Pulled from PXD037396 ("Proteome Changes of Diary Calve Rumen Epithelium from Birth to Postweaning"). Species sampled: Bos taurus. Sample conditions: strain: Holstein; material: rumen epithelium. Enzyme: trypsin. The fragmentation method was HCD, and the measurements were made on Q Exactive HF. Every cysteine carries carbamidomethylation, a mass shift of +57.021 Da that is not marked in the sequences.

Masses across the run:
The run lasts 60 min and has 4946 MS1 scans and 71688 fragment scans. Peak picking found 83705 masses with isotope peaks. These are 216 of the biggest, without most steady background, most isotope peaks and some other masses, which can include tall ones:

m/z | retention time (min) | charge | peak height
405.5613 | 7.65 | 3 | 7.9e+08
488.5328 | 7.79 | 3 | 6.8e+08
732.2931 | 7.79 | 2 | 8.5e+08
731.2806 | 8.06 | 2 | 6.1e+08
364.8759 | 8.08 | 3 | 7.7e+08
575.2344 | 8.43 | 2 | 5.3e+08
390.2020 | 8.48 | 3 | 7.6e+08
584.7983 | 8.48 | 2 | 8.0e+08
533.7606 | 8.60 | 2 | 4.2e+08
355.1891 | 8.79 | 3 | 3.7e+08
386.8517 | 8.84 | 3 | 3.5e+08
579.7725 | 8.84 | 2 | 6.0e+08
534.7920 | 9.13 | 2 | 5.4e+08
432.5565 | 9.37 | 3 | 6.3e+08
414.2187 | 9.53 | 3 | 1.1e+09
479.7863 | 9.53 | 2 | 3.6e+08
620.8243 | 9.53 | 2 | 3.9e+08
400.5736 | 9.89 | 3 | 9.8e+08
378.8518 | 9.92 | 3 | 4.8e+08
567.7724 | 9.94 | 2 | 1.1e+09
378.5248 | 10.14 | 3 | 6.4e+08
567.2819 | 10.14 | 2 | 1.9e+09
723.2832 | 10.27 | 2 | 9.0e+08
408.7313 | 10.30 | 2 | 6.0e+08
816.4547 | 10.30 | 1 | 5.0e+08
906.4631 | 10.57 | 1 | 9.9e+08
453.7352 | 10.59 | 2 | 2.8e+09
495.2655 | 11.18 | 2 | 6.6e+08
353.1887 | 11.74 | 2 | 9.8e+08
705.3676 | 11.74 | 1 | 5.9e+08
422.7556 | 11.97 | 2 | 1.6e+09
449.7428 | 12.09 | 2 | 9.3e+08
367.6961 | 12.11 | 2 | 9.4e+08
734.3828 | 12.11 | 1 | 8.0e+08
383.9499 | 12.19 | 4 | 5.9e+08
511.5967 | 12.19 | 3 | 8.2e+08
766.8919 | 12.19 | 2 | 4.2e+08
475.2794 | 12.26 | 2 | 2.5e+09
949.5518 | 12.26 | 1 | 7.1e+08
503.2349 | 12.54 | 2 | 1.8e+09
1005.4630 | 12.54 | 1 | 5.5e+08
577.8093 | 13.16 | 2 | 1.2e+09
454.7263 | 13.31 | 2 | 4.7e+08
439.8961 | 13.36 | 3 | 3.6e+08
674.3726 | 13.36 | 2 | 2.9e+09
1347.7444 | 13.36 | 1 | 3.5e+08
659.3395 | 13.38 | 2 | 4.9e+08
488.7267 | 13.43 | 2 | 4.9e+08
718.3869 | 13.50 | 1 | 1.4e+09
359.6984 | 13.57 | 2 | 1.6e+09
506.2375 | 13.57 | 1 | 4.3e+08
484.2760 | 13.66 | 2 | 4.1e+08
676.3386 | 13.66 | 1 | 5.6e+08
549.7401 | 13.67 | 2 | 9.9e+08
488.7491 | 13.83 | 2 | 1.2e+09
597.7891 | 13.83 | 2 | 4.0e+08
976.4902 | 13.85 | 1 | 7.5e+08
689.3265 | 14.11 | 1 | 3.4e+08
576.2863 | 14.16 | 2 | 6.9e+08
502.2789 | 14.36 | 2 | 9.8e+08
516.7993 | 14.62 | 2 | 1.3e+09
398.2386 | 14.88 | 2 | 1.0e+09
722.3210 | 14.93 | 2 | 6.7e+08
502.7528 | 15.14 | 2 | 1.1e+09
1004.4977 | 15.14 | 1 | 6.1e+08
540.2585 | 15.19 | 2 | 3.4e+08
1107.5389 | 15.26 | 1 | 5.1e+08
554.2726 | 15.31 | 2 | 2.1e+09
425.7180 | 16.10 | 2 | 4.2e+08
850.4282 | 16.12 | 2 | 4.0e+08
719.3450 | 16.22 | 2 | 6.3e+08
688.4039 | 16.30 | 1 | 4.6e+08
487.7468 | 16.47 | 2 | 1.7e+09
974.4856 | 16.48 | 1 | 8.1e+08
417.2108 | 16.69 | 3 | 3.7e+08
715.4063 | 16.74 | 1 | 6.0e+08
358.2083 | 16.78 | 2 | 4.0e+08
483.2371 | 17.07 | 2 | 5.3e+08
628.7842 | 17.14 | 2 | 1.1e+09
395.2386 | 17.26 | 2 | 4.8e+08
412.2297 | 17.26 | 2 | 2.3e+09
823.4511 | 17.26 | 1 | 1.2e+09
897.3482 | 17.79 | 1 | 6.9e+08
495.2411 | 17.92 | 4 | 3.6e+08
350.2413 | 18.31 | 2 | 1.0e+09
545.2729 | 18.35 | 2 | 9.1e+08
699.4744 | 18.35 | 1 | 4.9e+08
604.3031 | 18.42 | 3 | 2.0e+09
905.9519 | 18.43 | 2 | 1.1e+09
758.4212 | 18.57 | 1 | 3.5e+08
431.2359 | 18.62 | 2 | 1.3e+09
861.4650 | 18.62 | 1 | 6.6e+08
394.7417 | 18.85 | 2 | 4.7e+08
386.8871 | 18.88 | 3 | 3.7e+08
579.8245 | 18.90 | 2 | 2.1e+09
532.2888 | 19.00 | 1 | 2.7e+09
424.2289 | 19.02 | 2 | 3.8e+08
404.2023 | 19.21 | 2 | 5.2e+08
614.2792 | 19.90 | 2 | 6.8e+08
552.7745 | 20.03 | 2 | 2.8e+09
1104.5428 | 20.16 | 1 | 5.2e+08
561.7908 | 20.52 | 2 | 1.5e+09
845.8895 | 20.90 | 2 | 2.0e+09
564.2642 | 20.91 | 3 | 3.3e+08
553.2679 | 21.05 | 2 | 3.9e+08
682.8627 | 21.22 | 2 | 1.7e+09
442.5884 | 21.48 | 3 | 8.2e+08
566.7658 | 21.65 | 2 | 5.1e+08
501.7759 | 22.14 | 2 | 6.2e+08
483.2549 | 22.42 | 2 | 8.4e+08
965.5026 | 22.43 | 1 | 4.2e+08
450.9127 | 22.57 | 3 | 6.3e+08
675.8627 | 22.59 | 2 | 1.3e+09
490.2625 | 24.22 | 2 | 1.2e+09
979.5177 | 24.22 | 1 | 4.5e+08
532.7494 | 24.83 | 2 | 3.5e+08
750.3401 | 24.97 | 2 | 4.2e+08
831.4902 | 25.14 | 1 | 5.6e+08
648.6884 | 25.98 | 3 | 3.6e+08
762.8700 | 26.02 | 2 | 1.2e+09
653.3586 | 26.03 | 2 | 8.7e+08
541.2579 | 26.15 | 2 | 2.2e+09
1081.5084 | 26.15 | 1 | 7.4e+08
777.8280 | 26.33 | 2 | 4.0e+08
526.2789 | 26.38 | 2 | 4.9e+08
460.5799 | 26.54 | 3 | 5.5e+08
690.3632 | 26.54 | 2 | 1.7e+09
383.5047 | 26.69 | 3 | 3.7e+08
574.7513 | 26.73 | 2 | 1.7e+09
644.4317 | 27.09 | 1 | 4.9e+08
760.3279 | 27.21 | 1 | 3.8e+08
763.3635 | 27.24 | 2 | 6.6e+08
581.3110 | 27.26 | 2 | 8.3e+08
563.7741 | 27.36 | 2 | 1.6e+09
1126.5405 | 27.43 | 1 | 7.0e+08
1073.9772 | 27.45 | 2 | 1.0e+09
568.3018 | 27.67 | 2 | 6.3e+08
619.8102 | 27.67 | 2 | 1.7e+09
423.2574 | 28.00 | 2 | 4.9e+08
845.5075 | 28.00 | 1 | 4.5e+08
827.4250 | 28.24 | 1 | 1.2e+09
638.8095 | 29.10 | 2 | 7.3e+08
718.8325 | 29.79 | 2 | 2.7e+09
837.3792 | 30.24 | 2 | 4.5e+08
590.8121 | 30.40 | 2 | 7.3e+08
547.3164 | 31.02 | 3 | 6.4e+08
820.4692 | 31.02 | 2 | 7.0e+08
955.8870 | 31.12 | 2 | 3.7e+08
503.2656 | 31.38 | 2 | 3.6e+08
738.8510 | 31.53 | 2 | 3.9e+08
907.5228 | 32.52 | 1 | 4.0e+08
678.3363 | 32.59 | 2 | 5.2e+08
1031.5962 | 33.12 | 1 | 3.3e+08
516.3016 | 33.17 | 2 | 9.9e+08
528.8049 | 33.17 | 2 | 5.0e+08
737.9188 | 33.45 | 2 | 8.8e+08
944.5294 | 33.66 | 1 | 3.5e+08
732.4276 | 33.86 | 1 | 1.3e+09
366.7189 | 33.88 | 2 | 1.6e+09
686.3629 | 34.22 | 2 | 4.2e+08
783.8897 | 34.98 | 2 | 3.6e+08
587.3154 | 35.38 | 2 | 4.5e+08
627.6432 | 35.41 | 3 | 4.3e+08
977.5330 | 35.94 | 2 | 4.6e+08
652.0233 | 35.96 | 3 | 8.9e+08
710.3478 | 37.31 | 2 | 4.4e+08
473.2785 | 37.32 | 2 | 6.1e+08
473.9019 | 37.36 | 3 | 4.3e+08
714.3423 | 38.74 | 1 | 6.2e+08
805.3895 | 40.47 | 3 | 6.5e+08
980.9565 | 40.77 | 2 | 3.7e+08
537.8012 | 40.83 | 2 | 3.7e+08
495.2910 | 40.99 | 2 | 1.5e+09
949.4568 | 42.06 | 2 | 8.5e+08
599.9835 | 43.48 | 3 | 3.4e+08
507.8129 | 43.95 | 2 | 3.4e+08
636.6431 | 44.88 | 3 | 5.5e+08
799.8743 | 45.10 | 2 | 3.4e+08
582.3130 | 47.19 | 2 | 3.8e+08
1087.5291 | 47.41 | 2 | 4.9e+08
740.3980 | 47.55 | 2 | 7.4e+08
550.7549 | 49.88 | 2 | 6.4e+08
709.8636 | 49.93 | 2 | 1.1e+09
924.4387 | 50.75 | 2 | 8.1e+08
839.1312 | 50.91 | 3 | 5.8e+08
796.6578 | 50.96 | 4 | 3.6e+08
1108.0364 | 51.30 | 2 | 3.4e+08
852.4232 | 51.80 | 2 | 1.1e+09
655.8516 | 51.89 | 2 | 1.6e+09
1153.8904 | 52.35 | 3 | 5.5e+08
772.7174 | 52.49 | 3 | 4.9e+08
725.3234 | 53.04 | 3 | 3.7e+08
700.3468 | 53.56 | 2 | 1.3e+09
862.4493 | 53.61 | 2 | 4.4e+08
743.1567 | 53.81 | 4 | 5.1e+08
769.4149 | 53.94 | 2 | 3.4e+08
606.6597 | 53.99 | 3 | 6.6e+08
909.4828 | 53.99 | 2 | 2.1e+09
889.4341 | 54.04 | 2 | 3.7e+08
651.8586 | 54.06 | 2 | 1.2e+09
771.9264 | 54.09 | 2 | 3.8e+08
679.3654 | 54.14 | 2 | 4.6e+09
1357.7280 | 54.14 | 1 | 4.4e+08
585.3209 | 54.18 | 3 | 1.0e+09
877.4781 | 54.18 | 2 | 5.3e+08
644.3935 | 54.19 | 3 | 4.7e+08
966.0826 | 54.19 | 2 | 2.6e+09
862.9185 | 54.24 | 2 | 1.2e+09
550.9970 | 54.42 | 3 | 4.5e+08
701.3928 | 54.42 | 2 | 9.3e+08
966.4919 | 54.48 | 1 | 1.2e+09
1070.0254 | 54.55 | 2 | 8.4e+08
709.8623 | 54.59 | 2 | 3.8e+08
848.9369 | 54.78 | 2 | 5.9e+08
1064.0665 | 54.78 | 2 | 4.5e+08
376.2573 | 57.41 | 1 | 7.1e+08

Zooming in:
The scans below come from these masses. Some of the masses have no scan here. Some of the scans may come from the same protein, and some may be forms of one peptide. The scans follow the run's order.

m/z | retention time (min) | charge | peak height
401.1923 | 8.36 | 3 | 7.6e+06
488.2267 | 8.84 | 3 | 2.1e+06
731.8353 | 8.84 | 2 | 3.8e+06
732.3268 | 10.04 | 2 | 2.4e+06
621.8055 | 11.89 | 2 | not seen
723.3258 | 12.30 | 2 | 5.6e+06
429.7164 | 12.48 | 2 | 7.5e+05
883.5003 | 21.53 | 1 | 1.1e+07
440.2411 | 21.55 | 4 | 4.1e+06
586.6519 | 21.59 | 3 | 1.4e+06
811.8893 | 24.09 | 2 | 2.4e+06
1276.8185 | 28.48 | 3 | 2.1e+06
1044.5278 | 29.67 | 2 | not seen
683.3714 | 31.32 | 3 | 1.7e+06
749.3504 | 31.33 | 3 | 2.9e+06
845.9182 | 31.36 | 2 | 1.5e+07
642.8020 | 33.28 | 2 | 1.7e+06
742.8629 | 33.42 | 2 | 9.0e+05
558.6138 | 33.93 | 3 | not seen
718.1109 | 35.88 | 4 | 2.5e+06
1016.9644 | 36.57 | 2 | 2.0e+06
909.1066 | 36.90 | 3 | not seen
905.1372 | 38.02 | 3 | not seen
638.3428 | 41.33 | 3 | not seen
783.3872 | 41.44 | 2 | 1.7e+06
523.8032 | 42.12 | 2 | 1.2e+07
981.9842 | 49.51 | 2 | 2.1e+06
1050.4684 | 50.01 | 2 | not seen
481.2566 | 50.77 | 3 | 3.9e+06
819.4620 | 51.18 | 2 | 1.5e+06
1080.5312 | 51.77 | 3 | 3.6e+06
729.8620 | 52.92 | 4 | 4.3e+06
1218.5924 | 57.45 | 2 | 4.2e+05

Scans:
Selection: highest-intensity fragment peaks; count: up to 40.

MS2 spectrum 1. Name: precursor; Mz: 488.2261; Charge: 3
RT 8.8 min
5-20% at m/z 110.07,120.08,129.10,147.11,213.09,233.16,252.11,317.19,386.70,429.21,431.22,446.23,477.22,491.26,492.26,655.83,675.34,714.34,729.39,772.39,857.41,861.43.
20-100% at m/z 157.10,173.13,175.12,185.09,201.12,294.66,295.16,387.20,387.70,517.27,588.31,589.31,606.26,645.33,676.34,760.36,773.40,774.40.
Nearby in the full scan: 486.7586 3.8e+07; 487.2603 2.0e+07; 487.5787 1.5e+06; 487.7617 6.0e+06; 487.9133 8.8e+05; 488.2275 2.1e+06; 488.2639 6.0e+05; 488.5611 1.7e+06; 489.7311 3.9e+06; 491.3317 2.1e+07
Proposed peptides:
1. HNGPAEPDGAAEAAR	99%
Source protein: Plakophilin-3 (PKP3, Q08DQ0)
Fragment annotation:
Imm-H: 110.07
y_1: 175.12
b_2: 252.11
y_6 2+: 294.66
y_3: 317.19
y_9 2+: 429.21
y_4: 446.23
b_5: 477.22
y_5: 517.27
y_6: 588.31
b_6: 606.26
y_7: 645.33
y_8: 760.36
y_9: 857.41

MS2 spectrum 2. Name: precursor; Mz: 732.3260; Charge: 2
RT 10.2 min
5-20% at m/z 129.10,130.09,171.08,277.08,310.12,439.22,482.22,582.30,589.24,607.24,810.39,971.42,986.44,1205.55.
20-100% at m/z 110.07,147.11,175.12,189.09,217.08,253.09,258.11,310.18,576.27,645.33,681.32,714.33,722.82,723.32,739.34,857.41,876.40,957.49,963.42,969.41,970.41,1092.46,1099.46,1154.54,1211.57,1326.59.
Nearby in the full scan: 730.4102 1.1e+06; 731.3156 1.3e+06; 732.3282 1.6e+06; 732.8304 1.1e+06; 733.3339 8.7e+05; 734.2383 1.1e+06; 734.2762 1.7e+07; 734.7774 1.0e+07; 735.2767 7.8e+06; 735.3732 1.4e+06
Relative to scan 1, the neutral mass is about 0.98 Da heavier. Shared peaks include that scan's y_1, y_7 and y_9. Shifted by that mass: scan 1's b_2 to 253.09, b_6 to 607.24.
Proposed peptides:
1. HN(deam)GPAEPDGAAEAAR	99%
Source protein: Plakophilin-3 (PKP3, Q08DQ0)
Fragment annotation:
Imm-H: 110.07
y_1: 175.12
b_2: 253.09
b_3: 310.12
b_6-H2O: 589.24
b_6: 607.24
y_7: 645.33
precursor-H2O 2+: 723.32
y_9: 857.41
y_10: 986.44
y_12: 1154.54
y_13: 1211.57
y_14: 1326.59

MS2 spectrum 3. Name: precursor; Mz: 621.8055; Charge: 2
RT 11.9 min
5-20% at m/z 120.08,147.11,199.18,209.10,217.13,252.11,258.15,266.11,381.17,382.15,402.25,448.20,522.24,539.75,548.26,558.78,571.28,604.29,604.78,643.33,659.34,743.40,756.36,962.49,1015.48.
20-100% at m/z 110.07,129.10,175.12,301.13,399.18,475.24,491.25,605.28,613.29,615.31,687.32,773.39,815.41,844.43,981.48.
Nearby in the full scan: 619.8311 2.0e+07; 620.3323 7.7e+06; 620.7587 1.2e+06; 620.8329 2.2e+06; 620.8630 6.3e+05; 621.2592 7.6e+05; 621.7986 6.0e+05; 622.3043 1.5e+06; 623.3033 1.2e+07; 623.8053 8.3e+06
Proposed peptides:
1. FNHANQEVQR	99%
Source protein: Plakophilin-3 (PKP3, Q08DQ0)
Fragment annotation:
Imm-H: 110.07
Imm-F: 120.08
y_1: 175.12
internal HA: 209.10
internal NH: 252.11
b_3-H2O: 381.17
b_3-NH3: 382.15
b_3: 399.18
y_3: 402.25
y_8 2+: 491.25
y_9-NH3 2+: 539.75
y_9 2+: 548.26
precursor-NH3 2+: 613.29
y_5: 659.34
y_6-NH3: 756.36
y_6: 773.39
y_7: 844.43
y_8: 981.48

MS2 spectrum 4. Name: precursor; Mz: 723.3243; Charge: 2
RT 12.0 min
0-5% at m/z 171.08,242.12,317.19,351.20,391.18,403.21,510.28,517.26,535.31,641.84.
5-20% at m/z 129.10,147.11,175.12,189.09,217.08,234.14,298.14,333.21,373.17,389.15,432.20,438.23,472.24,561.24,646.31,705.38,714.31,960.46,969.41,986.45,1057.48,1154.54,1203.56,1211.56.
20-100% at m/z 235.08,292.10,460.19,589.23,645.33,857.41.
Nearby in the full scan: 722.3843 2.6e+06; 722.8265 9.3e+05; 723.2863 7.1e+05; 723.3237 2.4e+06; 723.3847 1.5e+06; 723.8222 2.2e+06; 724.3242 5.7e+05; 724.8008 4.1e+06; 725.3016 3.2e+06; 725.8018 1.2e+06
Against scan 1, this peptide measures about 17.02 Da lighter. Shared peaks include scan 1's y_1, y_3, y_7 and y_9. Shifted by that mass: that scan's b_2 to 235.08, b_5 to 460.19, b_6 to 589.23.
Proposed peptides:
1. HN(-nh3)GPAEPDGAAEAAR	75%
2. something else	25%
Source protein: Plakophilin-3 (PKP3, Q08DQ0), if the peptide is right
Fragment annotation:
y_1: 175.12
b_2: 235.08
b_3: 292.10
internal PAE: 298.14
y_3: 317.19
b_4: 389.15
a_5: 432.20
b_5: 460.19
a_6: 561.24
b_6: 589.23
y_7: 645.33
precursor-H2O 2+: 714.31
y_9: 857.41
y_10: 986.45
y_11: 1057.48
y_12: 1154.54
y_13: 1211.56

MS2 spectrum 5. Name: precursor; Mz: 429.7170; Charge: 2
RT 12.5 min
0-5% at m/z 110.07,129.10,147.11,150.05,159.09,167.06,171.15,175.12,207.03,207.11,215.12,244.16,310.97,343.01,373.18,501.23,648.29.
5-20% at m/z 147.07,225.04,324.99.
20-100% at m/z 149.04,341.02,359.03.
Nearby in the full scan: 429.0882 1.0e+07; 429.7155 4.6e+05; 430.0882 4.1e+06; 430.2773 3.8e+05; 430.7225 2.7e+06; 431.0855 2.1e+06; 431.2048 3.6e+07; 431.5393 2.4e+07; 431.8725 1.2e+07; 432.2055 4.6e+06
Proposed peptides:
1. LPFCGHK	90%
Source protein: WD repeat domain phosphoinositide-interacting protein 2 (WIPI2, A0AAA9T7B5)
Fragment annotation:
Imm-H: 110.07
y_1-H2O: 129.10
y_1: 147.11
y_6 2+: 373.18
y_4: 501.23
y_5: 648.29

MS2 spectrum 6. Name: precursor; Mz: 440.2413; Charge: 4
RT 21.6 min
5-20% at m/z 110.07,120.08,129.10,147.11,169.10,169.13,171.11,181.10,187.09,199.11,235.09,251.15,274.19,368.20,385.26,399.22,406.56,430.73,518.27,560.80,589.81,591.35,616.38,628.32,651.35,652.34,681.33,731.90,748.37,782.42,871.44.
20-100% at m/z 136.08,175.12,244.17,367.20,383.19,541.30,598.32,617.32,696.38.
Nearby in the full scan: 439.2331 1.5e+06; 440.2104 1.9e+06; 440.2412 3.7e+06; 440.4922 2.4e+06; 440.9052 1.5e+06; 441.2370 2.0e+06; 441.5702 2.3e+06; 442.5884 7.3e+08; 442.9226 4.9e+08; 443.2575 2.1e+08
Proposed peptides:
1. PPTAPVPARPVSFHER	90%
Source protein: Plakophilin-3 (PKP3, Q08DQ0)
Fragment annotation:
Imm-H: 110.07
Imm-F: 120.08
internal AP: 169.10
internal PT-CO: 171.11
y_1: 175.12
internal PT-H2O: 181.10
internal PT: 199.11
b_4: 367.20
y_10 3+: 399.22
y_10-NH3 2+: 589.81
y_10 2+: 598.32
y_12 2+: 696.38
y_13 2+: 731.90
y_14 2+: 782.42
y_7: 871.44

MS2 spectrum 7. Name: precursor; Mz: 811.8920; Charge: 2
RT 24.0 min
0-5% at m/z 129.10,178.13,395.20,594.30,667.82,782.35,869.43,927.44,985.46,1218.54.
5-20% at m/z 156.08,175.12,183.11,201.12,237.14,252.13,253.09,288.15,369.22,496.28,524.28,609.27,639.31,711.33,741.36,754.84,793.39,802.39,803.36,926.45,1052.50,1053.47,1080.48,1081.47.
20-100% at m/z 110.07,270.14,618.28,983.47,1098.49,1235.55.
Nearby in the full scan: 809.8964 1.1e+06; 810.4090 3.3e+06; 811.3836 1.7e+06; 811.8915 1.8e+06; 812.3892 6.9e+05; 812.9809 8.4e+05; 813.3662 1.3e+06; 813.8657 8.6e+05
Proposed peptides:
1. LSSVHN(deam)GGGAFGAAGYR picked at isotope +1	90%
Source protein: Plakophilin-3 (PKP3, Q08DQ0)
Fragment annotation:
Imm-H: 110.07
y_1: 175.12
b_2-H2O: 183.11
b_2: 201.12
internal VH: 237.14
internal HN(deam): 253.09
b_3-H2O: 270.14
b_3: 288.15
b_4-H2O: 369.22
y_3: 395.20
a_5: 496.28
b_5: 524.28
y_6: 594.30
y_13 2+: 618.28
b_6: 639.31
y_14 2+: 667.82
y_15 2+: 711.33
y_7: 741.36
y_16 2+: 754.84
precursor-H2O 2+: 802.39
y_9: 869.43
y_10: 926.45
y_11: 983.47
y_12-NH3: 1081.47
y_12: 1098.49
y_13-NH3: 1218.54
y_13: 1235.55

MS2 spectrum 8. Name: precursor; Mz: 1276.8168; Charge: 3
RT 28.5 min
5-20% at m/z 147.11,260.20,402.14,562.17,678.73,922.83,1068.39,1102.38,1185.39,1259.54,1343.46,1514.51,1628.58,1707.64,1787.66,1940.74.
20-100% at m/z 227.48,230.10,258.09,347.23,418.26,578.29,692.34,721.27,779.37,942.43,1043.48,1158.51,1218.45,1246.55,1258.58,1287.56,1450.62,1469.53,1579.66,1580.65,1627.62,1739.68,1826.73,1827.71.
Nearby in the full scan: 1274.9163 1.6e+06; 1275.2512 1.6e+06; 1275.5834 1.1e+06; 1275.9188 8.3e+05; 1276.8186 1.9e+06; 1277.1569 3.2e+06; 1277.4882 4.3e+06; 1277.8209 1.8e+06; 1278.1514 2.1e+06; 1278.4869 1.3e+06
Proposed peptides:
1. GTPCGSCPNHCDNGLCTNSCEYEDTYSNCASLK	99%
Source protein: Cysteine-rich secretory protein 2 (CRISP3, Q3ZCL0)
Fragment annotation:
y_1: 147.11
internal PC-CO: 230.10
internal PC: 258.09
y_2: 260.20
y_3: 347.23
y_4: 418.26
internal PCGSC: 562.17
y_5: 578.29
y_6: 692.34
y_7: 779.37
y_8: 942.43
y_9: 1043.48
b_10: 1068.39
y_10: 1158.51
y_11: 1287.56
b_12: 1343.46
y_12: 1450.62
b_14: 1514.51
y_13: 1579.66
b_15: 1627.62
y_14: 1739.68
b_16: 1787.66
y_15: 1826.73
y_16: 1940.74

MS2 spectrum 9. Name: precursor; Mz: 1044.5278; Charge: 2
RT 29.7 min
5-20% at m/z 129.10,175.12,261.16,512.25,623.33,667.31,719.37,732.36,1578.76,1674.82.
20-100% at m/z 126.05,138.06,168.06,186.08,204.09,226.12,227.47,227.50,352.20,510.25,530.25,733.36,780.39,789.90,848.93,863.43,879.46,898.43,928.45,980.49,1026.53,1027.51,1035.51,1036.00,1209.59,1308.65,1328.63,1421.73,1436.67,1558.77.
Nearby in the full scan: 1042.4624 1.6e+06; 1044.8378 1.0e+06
Proposed peptides:
1. TANKDHLVTAYNHLFESK	90%
Source protein: Peptidyl-prolyl cis-trans isomerase FKBP3 (FKBP3, P26884)
Fragment annotation:
y_1-H2O: 129.10
y_4: 510.25
b_5-H2O: 512.25
b_5: 530.25
y_5: 623.33
b_6: 667.31
b_13 2+: 733.36
b_7: 780.39
b_14 2+: 789.90
b_15 2+: 863.43
b_8: 879.46
precursor-H2O 2+: 1035.51
precursor-NH3 2+: 1036.00
y_10: 1209.59
y_11: 1308.65
b_12: 1328.63
y_12: 1421.73
y_13: 1558.77

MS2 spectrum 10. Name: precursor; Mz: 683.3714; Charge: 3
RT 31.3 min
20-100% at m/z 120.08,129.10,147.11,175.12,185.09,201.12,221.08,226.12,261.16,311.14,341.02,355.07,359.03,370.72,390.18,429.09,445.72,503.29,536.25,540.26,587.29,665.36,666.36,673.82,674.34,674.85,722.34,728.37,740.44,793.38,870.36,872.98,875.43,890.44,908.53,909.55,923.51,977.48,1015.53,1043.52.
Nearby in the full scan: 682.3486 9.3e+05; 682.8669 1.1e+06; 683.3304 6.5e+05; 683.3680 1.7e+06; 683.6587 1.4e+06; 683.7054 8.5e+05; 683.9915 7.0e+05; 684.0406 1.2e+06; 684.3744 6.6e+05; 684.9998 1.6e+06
Proposed peptides:
1. TTTWQRPTAPPAPQVLQR	90%
Source protein: HECT-type E3 ubiquitin transferase (HECW2, F1N645)
Fragment annotation:
b_2-H2O: 185.09
y_6 2+: 370.72
y_9 2+: 503.29
y_6: 740.44
y_15 2+: 872.98
y_8: 908.53
y_16 2+: 923.51
a_9: 1015.53
b_9: 1043.52

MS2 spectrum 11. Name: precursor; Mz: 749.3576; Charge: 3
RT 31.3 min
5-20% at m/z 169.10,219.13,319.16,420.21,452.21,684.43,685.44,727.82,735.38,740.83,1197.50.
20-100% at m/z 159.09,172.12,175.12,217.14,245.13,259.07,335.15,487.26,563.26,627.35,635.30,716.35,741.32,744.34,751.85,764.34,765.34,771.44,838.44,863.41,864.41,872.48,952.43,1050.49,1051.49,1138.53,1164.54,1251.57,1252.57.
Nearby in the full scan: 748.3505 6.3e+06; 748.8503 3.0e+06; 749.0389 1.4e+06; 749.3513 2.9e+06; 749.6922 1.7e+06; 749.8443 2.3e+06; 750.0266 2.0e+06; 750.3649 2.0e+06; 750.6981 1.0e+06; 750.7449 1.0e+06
Proposed peptides:
1. GRQDMGVPPGEAVGCFTPQSR	90%
Source protein: Plakophilin-3 (PKP3, Q08DQ0)
Fragment annotation:
y_1: 175.12
internal PPGEA: 452.21
y_4: 487.26
a_7: 716.35
y_6: 735.38
b_7: 744.34
y_14 2+: 751.85
y_8: 952.43
y_9: 1051.49
y_11: 1251.57
y_11 iso1: 1252.57

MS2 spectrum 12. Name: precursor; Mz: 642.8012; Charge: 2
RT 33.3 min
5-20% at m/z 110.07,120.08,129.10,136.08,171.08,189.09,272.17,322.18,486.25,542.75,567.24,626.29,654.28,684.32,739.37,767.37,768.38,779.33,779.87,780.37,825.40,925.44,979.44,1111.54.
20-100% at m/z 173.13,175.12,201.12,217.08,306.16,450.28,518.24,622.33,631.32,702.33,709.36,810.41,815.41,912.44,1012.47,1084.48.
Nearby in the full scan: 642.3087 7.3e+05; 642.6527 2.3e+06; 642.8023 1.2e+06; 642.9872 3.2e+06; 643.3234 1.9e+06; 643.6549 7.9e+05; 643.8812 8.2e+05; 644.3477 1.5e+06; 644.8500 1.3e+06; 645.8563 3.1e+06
Proposed peptides:
1. SLGDSGHLPDMR	99%
Source protein: Plakophilin-3 (PKP3, Q08DQ0)
Fragment annotation:
Imm-H: 110.07
a_2: 173.13
y_1: 175.12
b_2: 201.12
y_2: 306.16
y_4: 518.24
y_10 2+: 542.75
a_7: 626.29
y_5: 631.32
b_7: 654.28
a_8: 739.37
b_8: 767.37
y_6: 768.38
y_7: 825.40
y_8: 912.44
b_10: 979.44
y_10: 1084.48

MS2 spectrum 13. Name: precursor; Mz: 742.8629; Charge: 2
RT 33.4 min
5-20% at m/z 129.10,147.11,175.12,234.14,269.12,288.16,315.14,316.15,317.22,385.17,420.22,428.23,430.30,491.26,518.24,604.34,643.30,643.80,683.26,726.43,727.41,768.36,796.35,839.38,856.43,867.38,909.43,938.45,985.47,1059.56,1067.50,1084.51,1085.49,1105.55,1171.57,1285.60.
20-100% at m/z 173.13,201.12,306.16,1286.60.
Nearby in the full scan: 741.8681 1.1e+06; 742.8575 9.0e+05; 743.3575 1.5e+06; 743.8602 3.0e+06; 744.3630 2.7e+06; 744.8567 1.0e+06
Against scan 12, the neutral mass is about 200.12 Da heavier. Shared peaks include scan 12's b_2, y_1, y_2 and y_4.
Proposed peptides:
1. SLSLGDSGHLPDMR	90%
Source protein: Plakophilin-3 (PKP3, Q08DQ0)
Fragment annotation:
a_2: 173.13
y_1: 175.12
b_2: 201.12
b_3: 288.16
y_2: 306.16
y_4: 518.24

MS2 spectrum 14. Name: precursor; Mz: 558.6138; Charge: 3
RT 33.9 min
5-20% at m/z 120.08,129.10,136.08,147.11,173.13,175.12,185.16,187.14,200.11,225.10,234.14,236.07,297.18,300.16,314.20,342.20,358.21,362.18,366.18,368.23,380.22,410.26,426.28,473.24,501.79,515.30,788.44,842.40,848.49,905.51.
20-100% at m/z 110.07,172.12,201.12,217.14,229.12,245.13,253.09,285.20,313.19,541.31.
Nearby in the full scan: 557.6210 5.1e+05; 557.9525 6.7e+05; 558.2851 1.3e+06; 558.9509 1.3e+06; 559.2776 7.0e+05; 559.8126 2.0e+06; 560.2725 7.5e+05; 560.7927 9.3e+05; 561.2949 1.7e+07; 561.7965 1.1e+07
Proposed peptides:
1. DHLVTAYNHLFESK	90%
Source protein: Peptidyl-prolyl cis-trans isomerase FKBP3 (FKBP3, P26884)
Fragment annotation:
Imm-H: 110.07
Imm-F: 120.08
y_1-H2O: 129.10
Imm-Y: 136.08
y_1: 147.11
a_2: 225.10
y_2: 234.14
b_2: 253.09
b_3: 366.18

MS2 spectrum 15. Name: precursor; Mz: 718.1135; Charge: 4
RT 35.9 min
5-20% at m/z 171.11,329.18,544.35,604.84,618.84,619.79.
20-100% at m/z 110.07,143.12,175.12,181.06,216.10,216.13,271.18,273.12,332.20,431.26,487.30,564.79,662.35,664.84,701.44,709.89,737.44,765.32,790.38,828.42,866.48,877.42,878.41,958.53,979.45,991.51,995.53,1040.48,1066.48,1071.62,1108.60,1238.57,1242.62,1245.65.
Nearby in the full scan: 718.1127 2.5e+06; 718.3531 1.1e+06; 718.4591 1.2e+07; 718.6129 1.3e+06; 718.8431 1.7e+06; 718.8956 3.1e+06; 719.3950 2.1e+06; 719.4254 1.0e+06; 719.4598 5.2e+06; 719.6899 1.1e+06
Proposed peptides:
1. SQGLGGETSTFRPIAKPTYSPASWSSR picked at isotope +1	90%
Source protein: Plakophilin-3 (PKP3, Q08DQ0)
Fragment annotation:
y_1: 175.12
b_2: 216.10
b_3: 273.12
y_11 2+: 619.79
y_7: 790.38
y_23 3+: 828.42
y_8: 877.42
y_9: 1040.48
y_11: 1238.57

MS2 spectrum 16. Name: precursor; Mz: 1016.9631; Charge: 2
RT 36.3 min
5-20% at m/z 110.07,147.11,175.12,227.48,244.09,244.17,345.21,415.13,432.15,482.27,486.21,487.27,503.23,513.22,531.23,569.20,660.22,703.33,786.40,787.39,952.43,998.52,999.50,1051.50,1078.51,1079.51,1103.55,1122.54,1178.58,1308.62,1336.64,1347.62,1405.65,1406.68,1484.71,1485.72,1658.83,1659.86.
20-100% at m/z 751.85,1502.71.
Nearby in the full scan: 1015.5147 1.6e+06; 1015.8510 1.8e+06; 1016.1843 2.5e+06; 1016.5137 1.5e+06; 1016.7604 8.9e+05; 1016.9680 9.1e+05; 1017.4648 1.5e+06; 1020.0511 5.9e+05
Relative to scan 11, the neutral mass is about 213.14 Da lighter. Shared peaks include scan 11's y_1, y_4, y_8, y_9 and y_14 2+.
Proposed peptides:
1. QDMGVPPGEAVGCFTPQSR	99%
Source protein: Plakophilin-3 (PKP3, Q08DQ0)
Fragment annotation:
y_1: 175.12
b_2: 244.09
b_4-NH3: 415.13
b_4: 432.15
y_4: 487.27
a_5: 503.23
b_5-H2O: 513.22
b_5: 531.23
y_13 2+: 703.33
y_14 2+: 751.85
y_8: 952.43
y_9: 1051.50
y_10: 1122.54
y_12: 1308.62
y_13: 1405.65
y_14-H2O: 1484.71
y_14-H2O iso1: 1485.72
y_14: 1502.71

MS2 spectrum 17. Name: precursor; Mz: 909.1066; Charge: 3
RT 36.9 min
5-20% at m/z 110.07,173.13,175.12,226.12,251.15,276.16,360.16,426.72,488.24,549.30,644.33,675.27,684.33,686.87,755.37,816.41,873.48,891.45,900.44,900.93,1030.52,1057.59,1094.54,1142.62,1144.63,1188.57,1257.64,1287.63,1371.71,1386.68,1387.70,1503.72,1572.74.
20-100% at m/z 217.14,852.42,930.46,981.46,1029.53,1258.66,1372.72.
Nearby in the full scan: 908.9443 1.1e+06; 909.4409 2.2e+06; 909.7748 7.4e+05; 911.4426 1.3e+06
Proposed peptides:
1. LGAGGPDDRYSVVSEQLEPAATSSYR	90%
Source protein: Plakophilin-3 (PKP3, Q08DQ0)
Fragment annotation:
y_1: 175.12
y_8 2+: 426.72
b_13 2+: 644.33
y_6: 684.33
y_7: 755.37
y_8: 852.42
y_9: 981.46
y_10: 1094.54
b_12: 1188.57
b_13: 1287.63
b_15: 1503.72

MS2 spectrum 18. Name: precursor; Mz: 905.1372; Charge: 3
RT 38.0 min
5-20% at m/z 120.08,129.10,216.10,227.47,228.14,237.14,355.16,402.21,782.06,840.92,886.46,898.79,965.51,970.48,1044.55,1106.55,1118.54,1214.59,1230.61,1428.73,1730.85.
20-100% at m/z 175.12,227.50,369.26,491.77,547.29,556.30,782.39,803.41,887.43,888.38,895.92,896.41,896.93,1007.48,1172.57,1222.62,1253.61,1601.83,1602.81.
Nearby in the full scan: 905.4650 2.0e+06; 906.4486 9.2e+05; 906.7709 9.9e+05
Proposed peptides:
1. VLRPPGGGSNFSLGFDEPTEQPVRR picked at isotope +1	60%
2. something else	40%
Source protein: Jupiter microtubule associated homolog 1 (JPT1, Q3T0T5), if the peptide is right
Fragment annotation:
Imm-F: 120.08
y_1: 175.12
internal EQP: 355.16
b_3: 369.26
y_8 2+: 491.77
y_9-H2O 2+: 547.29
y_9 2+: 556.30
precursor-H2O 3+: 898.79
y_8-NH3: 965.51
y_22 2+: 1172.57
b_17: 1730.85

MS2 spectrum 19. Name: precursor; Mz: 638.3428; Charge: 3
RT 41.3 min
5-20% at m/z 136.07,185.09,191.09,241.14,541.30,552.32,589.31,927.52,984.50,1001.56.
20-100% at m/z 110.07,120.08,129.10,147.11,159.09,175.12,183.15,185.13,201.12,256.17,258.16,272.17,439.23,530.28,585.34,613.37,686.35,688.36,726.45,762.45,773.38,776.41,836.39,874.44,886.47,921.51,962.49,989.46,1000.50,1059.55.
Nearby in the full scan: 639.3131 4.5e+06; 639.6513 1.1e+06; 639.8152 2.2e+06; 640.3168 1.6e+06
Proposed peptides:
1. KNVTGILWNLSSSDHLK picked at isotope +1	75%
2. KNVTGILWN(deam)LSSSDHLK	10%
The 1 Da shift has two readings: isotope or deamidation.
Source protein: Plakophilin-3 (PKP3, Q08DQ0)
Fragment annotation under the best match:
Imm-H: 110.07
y_1-H2O: 129.10
y_1: 147.11
Imm-W: 159.09
b_6: 613.37
y_6: 686.35
b_7: 726.45
y_7: 773.38
y_8: 886.47
y_9: 1000.50

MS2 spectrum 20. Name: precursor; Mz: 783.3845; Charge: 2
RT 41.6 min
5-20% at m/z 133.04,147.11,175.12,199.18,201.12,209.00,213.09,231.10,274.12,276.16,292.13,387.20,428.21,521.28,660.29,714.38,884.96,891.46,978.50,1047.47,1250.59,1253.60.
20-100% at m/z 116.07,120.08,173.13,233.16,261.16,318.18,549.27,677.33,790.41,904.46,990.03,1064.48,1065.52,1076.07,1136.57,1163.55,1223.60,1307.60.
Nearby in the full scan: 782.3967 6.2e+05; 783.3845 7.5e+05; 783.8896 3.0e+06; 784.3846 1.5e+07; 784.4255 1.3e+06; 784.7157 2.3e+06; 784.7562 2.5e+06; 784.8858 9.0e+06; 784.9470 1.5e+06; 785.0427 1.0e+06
Proposed peptides:
1. QAIGDQMLSYNLGR	40%
2. something else	60%
Source protein: HECT-type E3 ubiquitin transferase (HECW2, F1N645), if the peptide is right
Fragment annotation:
y_1: 175.12
y_11: 1253.60
Likely also present: LFGSVCNIQCLEK/2 at m/z 784.38, with y_1 147.11, b_2 261.16, y_2 276.16, b_3 318.18, y_4 549.27, y_5 677.33, y_6 790.41, y_7 904.46, y_8 1064.48, y_9 1163.55, y_10 1250.59, y_11 1307.60

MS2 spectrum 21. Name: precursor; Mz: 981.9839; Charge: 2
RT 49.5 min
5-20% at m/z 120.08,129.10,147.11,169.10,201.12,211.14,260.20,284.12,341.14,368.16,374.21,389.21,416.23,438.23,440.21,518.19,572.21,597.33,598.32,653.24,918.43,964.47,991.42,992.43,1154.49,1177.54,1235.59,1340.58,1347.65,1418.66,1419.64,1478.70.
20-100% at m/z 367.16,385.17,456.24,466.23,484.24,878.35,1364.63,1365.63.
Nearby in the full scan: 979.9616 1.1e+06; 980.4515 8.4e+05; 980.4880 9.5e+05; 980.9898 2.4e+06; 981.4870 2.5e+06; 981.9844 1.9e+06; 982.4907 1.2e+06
Proposed peptides:
1. LFECDRDQLYYSLLK	90%
Source protein: Leucine-rich PPR motif-containing protein, mitochondrial (LRPPRC, A0AAA9SR44)
Fragment annotation:
Imm-F: 120.08
y_1-H2O: 129.10
y_1: 147.11
y_2: 260.20
b_9: 1177.54
b_10: 1340.58

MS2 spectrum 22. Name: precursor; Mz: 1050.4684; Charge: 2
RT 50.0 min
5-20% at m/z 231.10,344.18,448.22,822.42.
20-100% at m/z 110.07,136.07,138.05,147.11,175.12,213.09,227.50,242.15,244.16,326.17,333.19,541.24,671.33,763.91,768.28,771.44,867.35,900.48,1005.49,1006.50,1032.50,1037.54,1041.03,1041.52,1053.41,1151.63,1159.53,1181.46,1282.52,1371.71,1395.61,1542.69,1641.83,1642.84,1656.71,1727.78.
Proposed peptides:
1. GALMANFLTQGEVCCN(deam)GTR	99%
Source protein: 4-trimethylaminobutyraldehyde dehydrogenase (ALDH9A1, Q2KJH9)
Fragment annotation:
y_1: 175.12
b_3: 242.15
y_3: 333.19
y_4: 448.22
b_6-NH3: 541.24
y_6: 768.28
y_7: 867.35
y_9: 1053.41
y_10: 1181.46
y_11: 1282.52
y_12: 1395.61
y_13: 1542.69
y_14: 1656.71
y_15: 1727.78

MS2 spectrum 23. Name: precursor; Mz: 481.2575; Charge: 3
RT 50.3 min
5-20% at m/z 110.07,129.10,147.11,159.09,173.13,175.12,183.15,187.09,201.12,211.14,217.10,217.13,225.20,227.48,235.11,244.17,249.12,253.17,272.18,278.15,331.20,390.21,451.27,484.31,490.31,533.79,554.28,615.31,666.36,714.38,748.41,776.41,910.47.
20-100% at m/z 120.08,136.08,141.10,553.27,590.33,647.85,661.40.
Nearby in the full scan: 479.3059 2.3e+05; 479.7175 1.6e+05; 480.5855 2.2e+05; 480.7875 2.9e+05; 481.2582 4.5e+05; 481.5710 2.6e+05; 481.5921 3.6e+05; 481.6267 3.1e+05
Proposed peptides:
1. FDLRPFLYNTR	99%
Source protein: Glutamine-dependent NAD(+) synthetase (NADSYN1, Q3ZBF0)
Fragment annotation:
Imm-F: 120.08
Imm-Y: 136.08
y_1: 175.12
a_2: 235.11
y_3: 390.21
y_8 2+: 533.79
y_4: 553.27
y_9 2+: 590.33
y_10 2+: 647.85
y_5: 666.36
a_6: 748.41
b_6: 776.41
y_7: 910.47

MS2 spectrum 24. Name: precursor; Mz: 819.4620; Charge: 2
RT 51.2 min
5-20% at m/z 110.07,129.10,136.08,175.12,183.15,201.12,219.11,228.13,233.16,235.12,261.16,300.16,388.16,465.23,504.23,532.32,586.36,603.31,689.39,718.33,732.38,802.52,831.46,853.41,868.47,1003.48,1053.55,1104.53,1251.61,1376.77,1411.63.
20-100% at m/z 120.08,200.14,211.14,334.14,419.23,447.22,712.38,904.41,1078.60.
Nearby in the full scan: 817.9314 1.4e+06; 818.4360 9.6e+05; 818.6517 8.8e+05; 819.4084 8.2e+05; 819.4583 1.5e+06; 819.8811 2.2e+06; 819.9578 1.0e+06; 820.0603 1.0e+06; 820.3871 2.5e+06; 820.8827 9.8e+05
Proposed peptides:
1. FADLIPIGVPHMVTK	90%
Source protein: Cytochrome P450 family 2 subfamily B member 6 (CYP2B6, A0A3Q1MU42)
Fragment annotation:
Imm-H: 110.07
Imm-F: 120.08
y_1-H2O: 129.10
internal IP-CO: 183.15
internal VT: 201.12
internal IP: 211.14
b_2: 219.11
internal PH: 235.12
internal ADL: 300.16
b_3: 334.14
a_4: 419.23
b_4: 447.22
internal VPHM: 465.23
y_6: 712.38
y_8: 868.47
y_10: 1078.60

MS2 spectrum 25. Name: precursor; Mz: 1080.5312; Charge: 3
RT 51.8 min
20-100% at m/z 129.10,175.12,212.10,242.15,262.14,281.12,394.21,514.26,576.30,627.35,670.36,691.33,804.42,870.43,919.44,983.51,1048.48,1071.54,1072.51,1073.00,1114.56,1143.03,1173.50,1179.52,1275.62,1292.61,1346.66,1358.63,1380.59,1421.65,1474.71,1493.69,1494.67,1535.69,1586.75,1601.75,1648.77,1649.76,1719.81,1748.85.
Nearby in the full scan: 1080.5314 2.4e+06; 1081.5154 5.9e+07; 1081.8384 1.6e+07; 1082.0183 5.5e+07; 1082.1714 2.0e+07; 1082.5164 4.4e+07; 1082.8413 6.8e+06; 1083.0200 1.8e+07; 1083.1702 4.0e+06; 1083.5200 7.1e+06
Proposed peptides:
1. GPHVPSSPTALVYTDELGAAGGSGLEEEASALR picked at isotope +1	60%
2. something else	40%
Source protein: WD repeat domain phosphoinositide-interacting protein 2 (WIPI2, A0AAA9T7B5), if the peptide is right
Fragment annotation:
y_1: 175.12
y_21 2+: 1048.48
y_13: 1275.62
y_14: 1346.66
y_16: 1474.71

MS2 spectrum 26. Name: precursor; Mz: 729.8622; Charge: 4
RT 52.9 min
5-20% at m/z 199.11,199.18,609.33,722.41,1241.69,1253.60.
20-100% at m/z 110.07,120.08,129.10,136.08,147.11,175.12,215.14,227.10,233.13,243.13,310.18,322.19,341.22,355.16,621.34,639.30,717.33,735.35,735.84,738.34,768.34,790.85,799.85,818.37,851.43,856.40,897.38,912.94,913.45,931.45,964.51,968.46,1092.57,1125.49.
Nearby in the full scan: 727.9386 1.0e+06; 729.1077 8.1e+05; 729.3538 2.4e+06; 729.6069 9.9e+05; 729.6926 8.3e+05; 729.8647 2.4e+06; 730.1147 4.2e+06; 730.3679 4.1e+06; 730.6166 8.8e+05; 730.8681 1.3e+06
Proposed peptides:
1. LEAAHTDLLQLLESEKDLEEAEEYK	99%
Source protein: Tubulin-specific chaperone A (TBCA, P48427)
Fragment annotation:
Imm-H: 110.07
y_1-H2O: 129.10
Imm-Y: 136.08
y_1: 147.11
a_2: 215.14
b_2: 243.13
y_2: 310.18
y_5: 639.30
b_7: 738.34
y_6: 768.34
y_13-H2O 2+: 790.85
y_13 2+: 799.85
b_8: 851.43
y_14 2+: 856.40
y_7: 897.38
y_15 2+: 912.94
b_9: 964.51
y_16-NH3 2+: 968.46
b_10: 1092.57
y_9: 1125.49
y_10: 1253.60

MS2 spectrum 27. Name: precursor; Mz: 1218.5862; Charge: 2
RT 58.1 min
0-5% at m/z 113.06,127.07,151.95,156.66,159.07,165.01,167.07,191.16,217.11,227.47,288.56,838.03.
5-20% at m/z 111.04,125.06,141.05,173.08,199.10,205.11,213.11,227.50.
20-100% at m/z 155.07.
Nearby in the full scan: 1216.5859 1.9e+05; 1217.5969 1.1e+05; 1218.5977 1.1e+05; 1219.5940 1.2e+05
Proposed peptides: no confident match

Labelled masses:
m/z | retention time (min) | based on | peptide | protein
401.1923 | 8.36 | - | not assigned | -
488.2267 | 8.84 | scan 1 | HNGPAEPDGAAEAAR | PKP3
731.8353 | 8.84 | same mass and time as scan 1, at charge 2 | HNGPAEPDGAAEAAR | PKP3
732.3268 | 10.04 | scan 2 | HN(deam)GPAEPDGAAEAAR | PKP3
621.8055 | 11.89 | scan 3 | FNHANQEVQR | PKP3
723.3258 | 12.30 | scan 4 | HN(-nh3)GPAEPDGAAEAAR (uncertain) | PKP3, if the peptide is right
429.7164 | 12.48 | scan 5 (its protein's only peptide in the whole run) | LPFCGHK | WIPI2 (rests on one peptide)
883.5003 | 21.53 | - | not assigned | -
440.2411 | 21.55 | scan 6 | PPTAPVPARPVSFHER | PKP3
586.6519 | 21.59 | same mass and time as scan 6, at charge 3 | PPTAPVPARPVSFHER | PKP3
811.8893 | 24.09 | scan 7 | LSSVHN(deam)GGGAFGAAGYR picked at isotope +1 | PKP3
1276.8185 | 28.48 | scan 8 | GTPCGSCPNHCDNGLCTNSCEYEDTYSNCASLK | CRISP3
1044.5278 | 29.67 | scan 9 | TANKDHLVTAYNHLFESK | FKBP3
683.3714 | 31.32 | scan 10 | TTTWQRPTAPPAPQVLQR | HECW2
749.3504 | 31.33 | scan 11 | GRQDMGVPPGEAVGCFTPQSR | PKP3
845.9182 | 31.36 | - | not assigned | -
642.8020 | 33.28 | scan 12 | SLGDSGHLPDMR | PKP3
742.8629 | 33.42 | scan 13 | SLSLGDSGHLPDMR | PKP3
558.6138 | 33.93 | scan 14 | DHLVTAYNHLFESK | FKBP3
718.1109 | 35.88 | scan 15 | SQGLGGETSTFRPIAKPTYSPASWSSR picked at isotope +1 | PKP3
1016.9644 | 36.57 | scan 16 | QDMGVPPGEAVGCFTPQSR | PKP3
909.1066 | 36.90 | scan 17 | LGAGGPDDRYSVVSEQLEPAATSSYR | PKP3
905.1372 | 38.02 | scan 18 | VLRPPGGGSNFSLGFDEPTEQPVRR picked at isotope +1 (uncertain) | JPT1, if the peptide is right
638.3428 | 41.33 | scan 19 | KNVTGILWNLSSSDHLK picked at isotope +1 (uncertain) | PKP3
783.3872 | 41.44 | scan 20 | QAIGDQMLSYNLGR (only a guess) | HECW2, if the peptide is right
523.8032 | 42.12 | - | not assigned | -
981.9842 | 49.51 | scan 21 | LFECDRDQLYYSLLK | LRPPRC
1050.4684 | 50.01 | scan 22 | GALMANFLTQGEVCCN(deam)GTR | ALDH9A1
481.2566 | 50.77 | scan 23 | FDLRPFLYNTR | NADSYN1
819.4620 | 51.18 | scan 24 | FADLIPIGVPHMVTK | CYP2B6
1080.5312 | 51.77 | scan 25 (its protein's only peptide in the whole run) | GPHVPSSPTALVYTDELGAAGGSGLEEEASALR picked at isotope +1 (uncertain) | WIPI2, if the peptide is right (rests on one peptide)
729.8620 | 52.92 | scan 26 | LEAAHTDLLQLLESEKDLEEAEEYK | TBCA
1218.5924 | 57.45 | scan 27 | not assigned | -

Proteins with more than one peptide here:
- Scans 1, 2, 3, 6, 7, 11, 12, 13, 15, 16, 17 and 19: 11 peptides of Plakophilin-3 (PKP3, Q08DQ0). These scans cover residues 63-77, 95-121, 132-148, 151-166, 185-210, 282-295, 367-376, 418-434 and 551-571 of its 793 residues. Scan 4 may belong here too.
- Scans 9 and 14: 2 peptides of Peptidyl-prolyl cis-trans isomerase FKBP3 (FKBP3, P26884). These scans cover residues 53-70 of its 224 residues.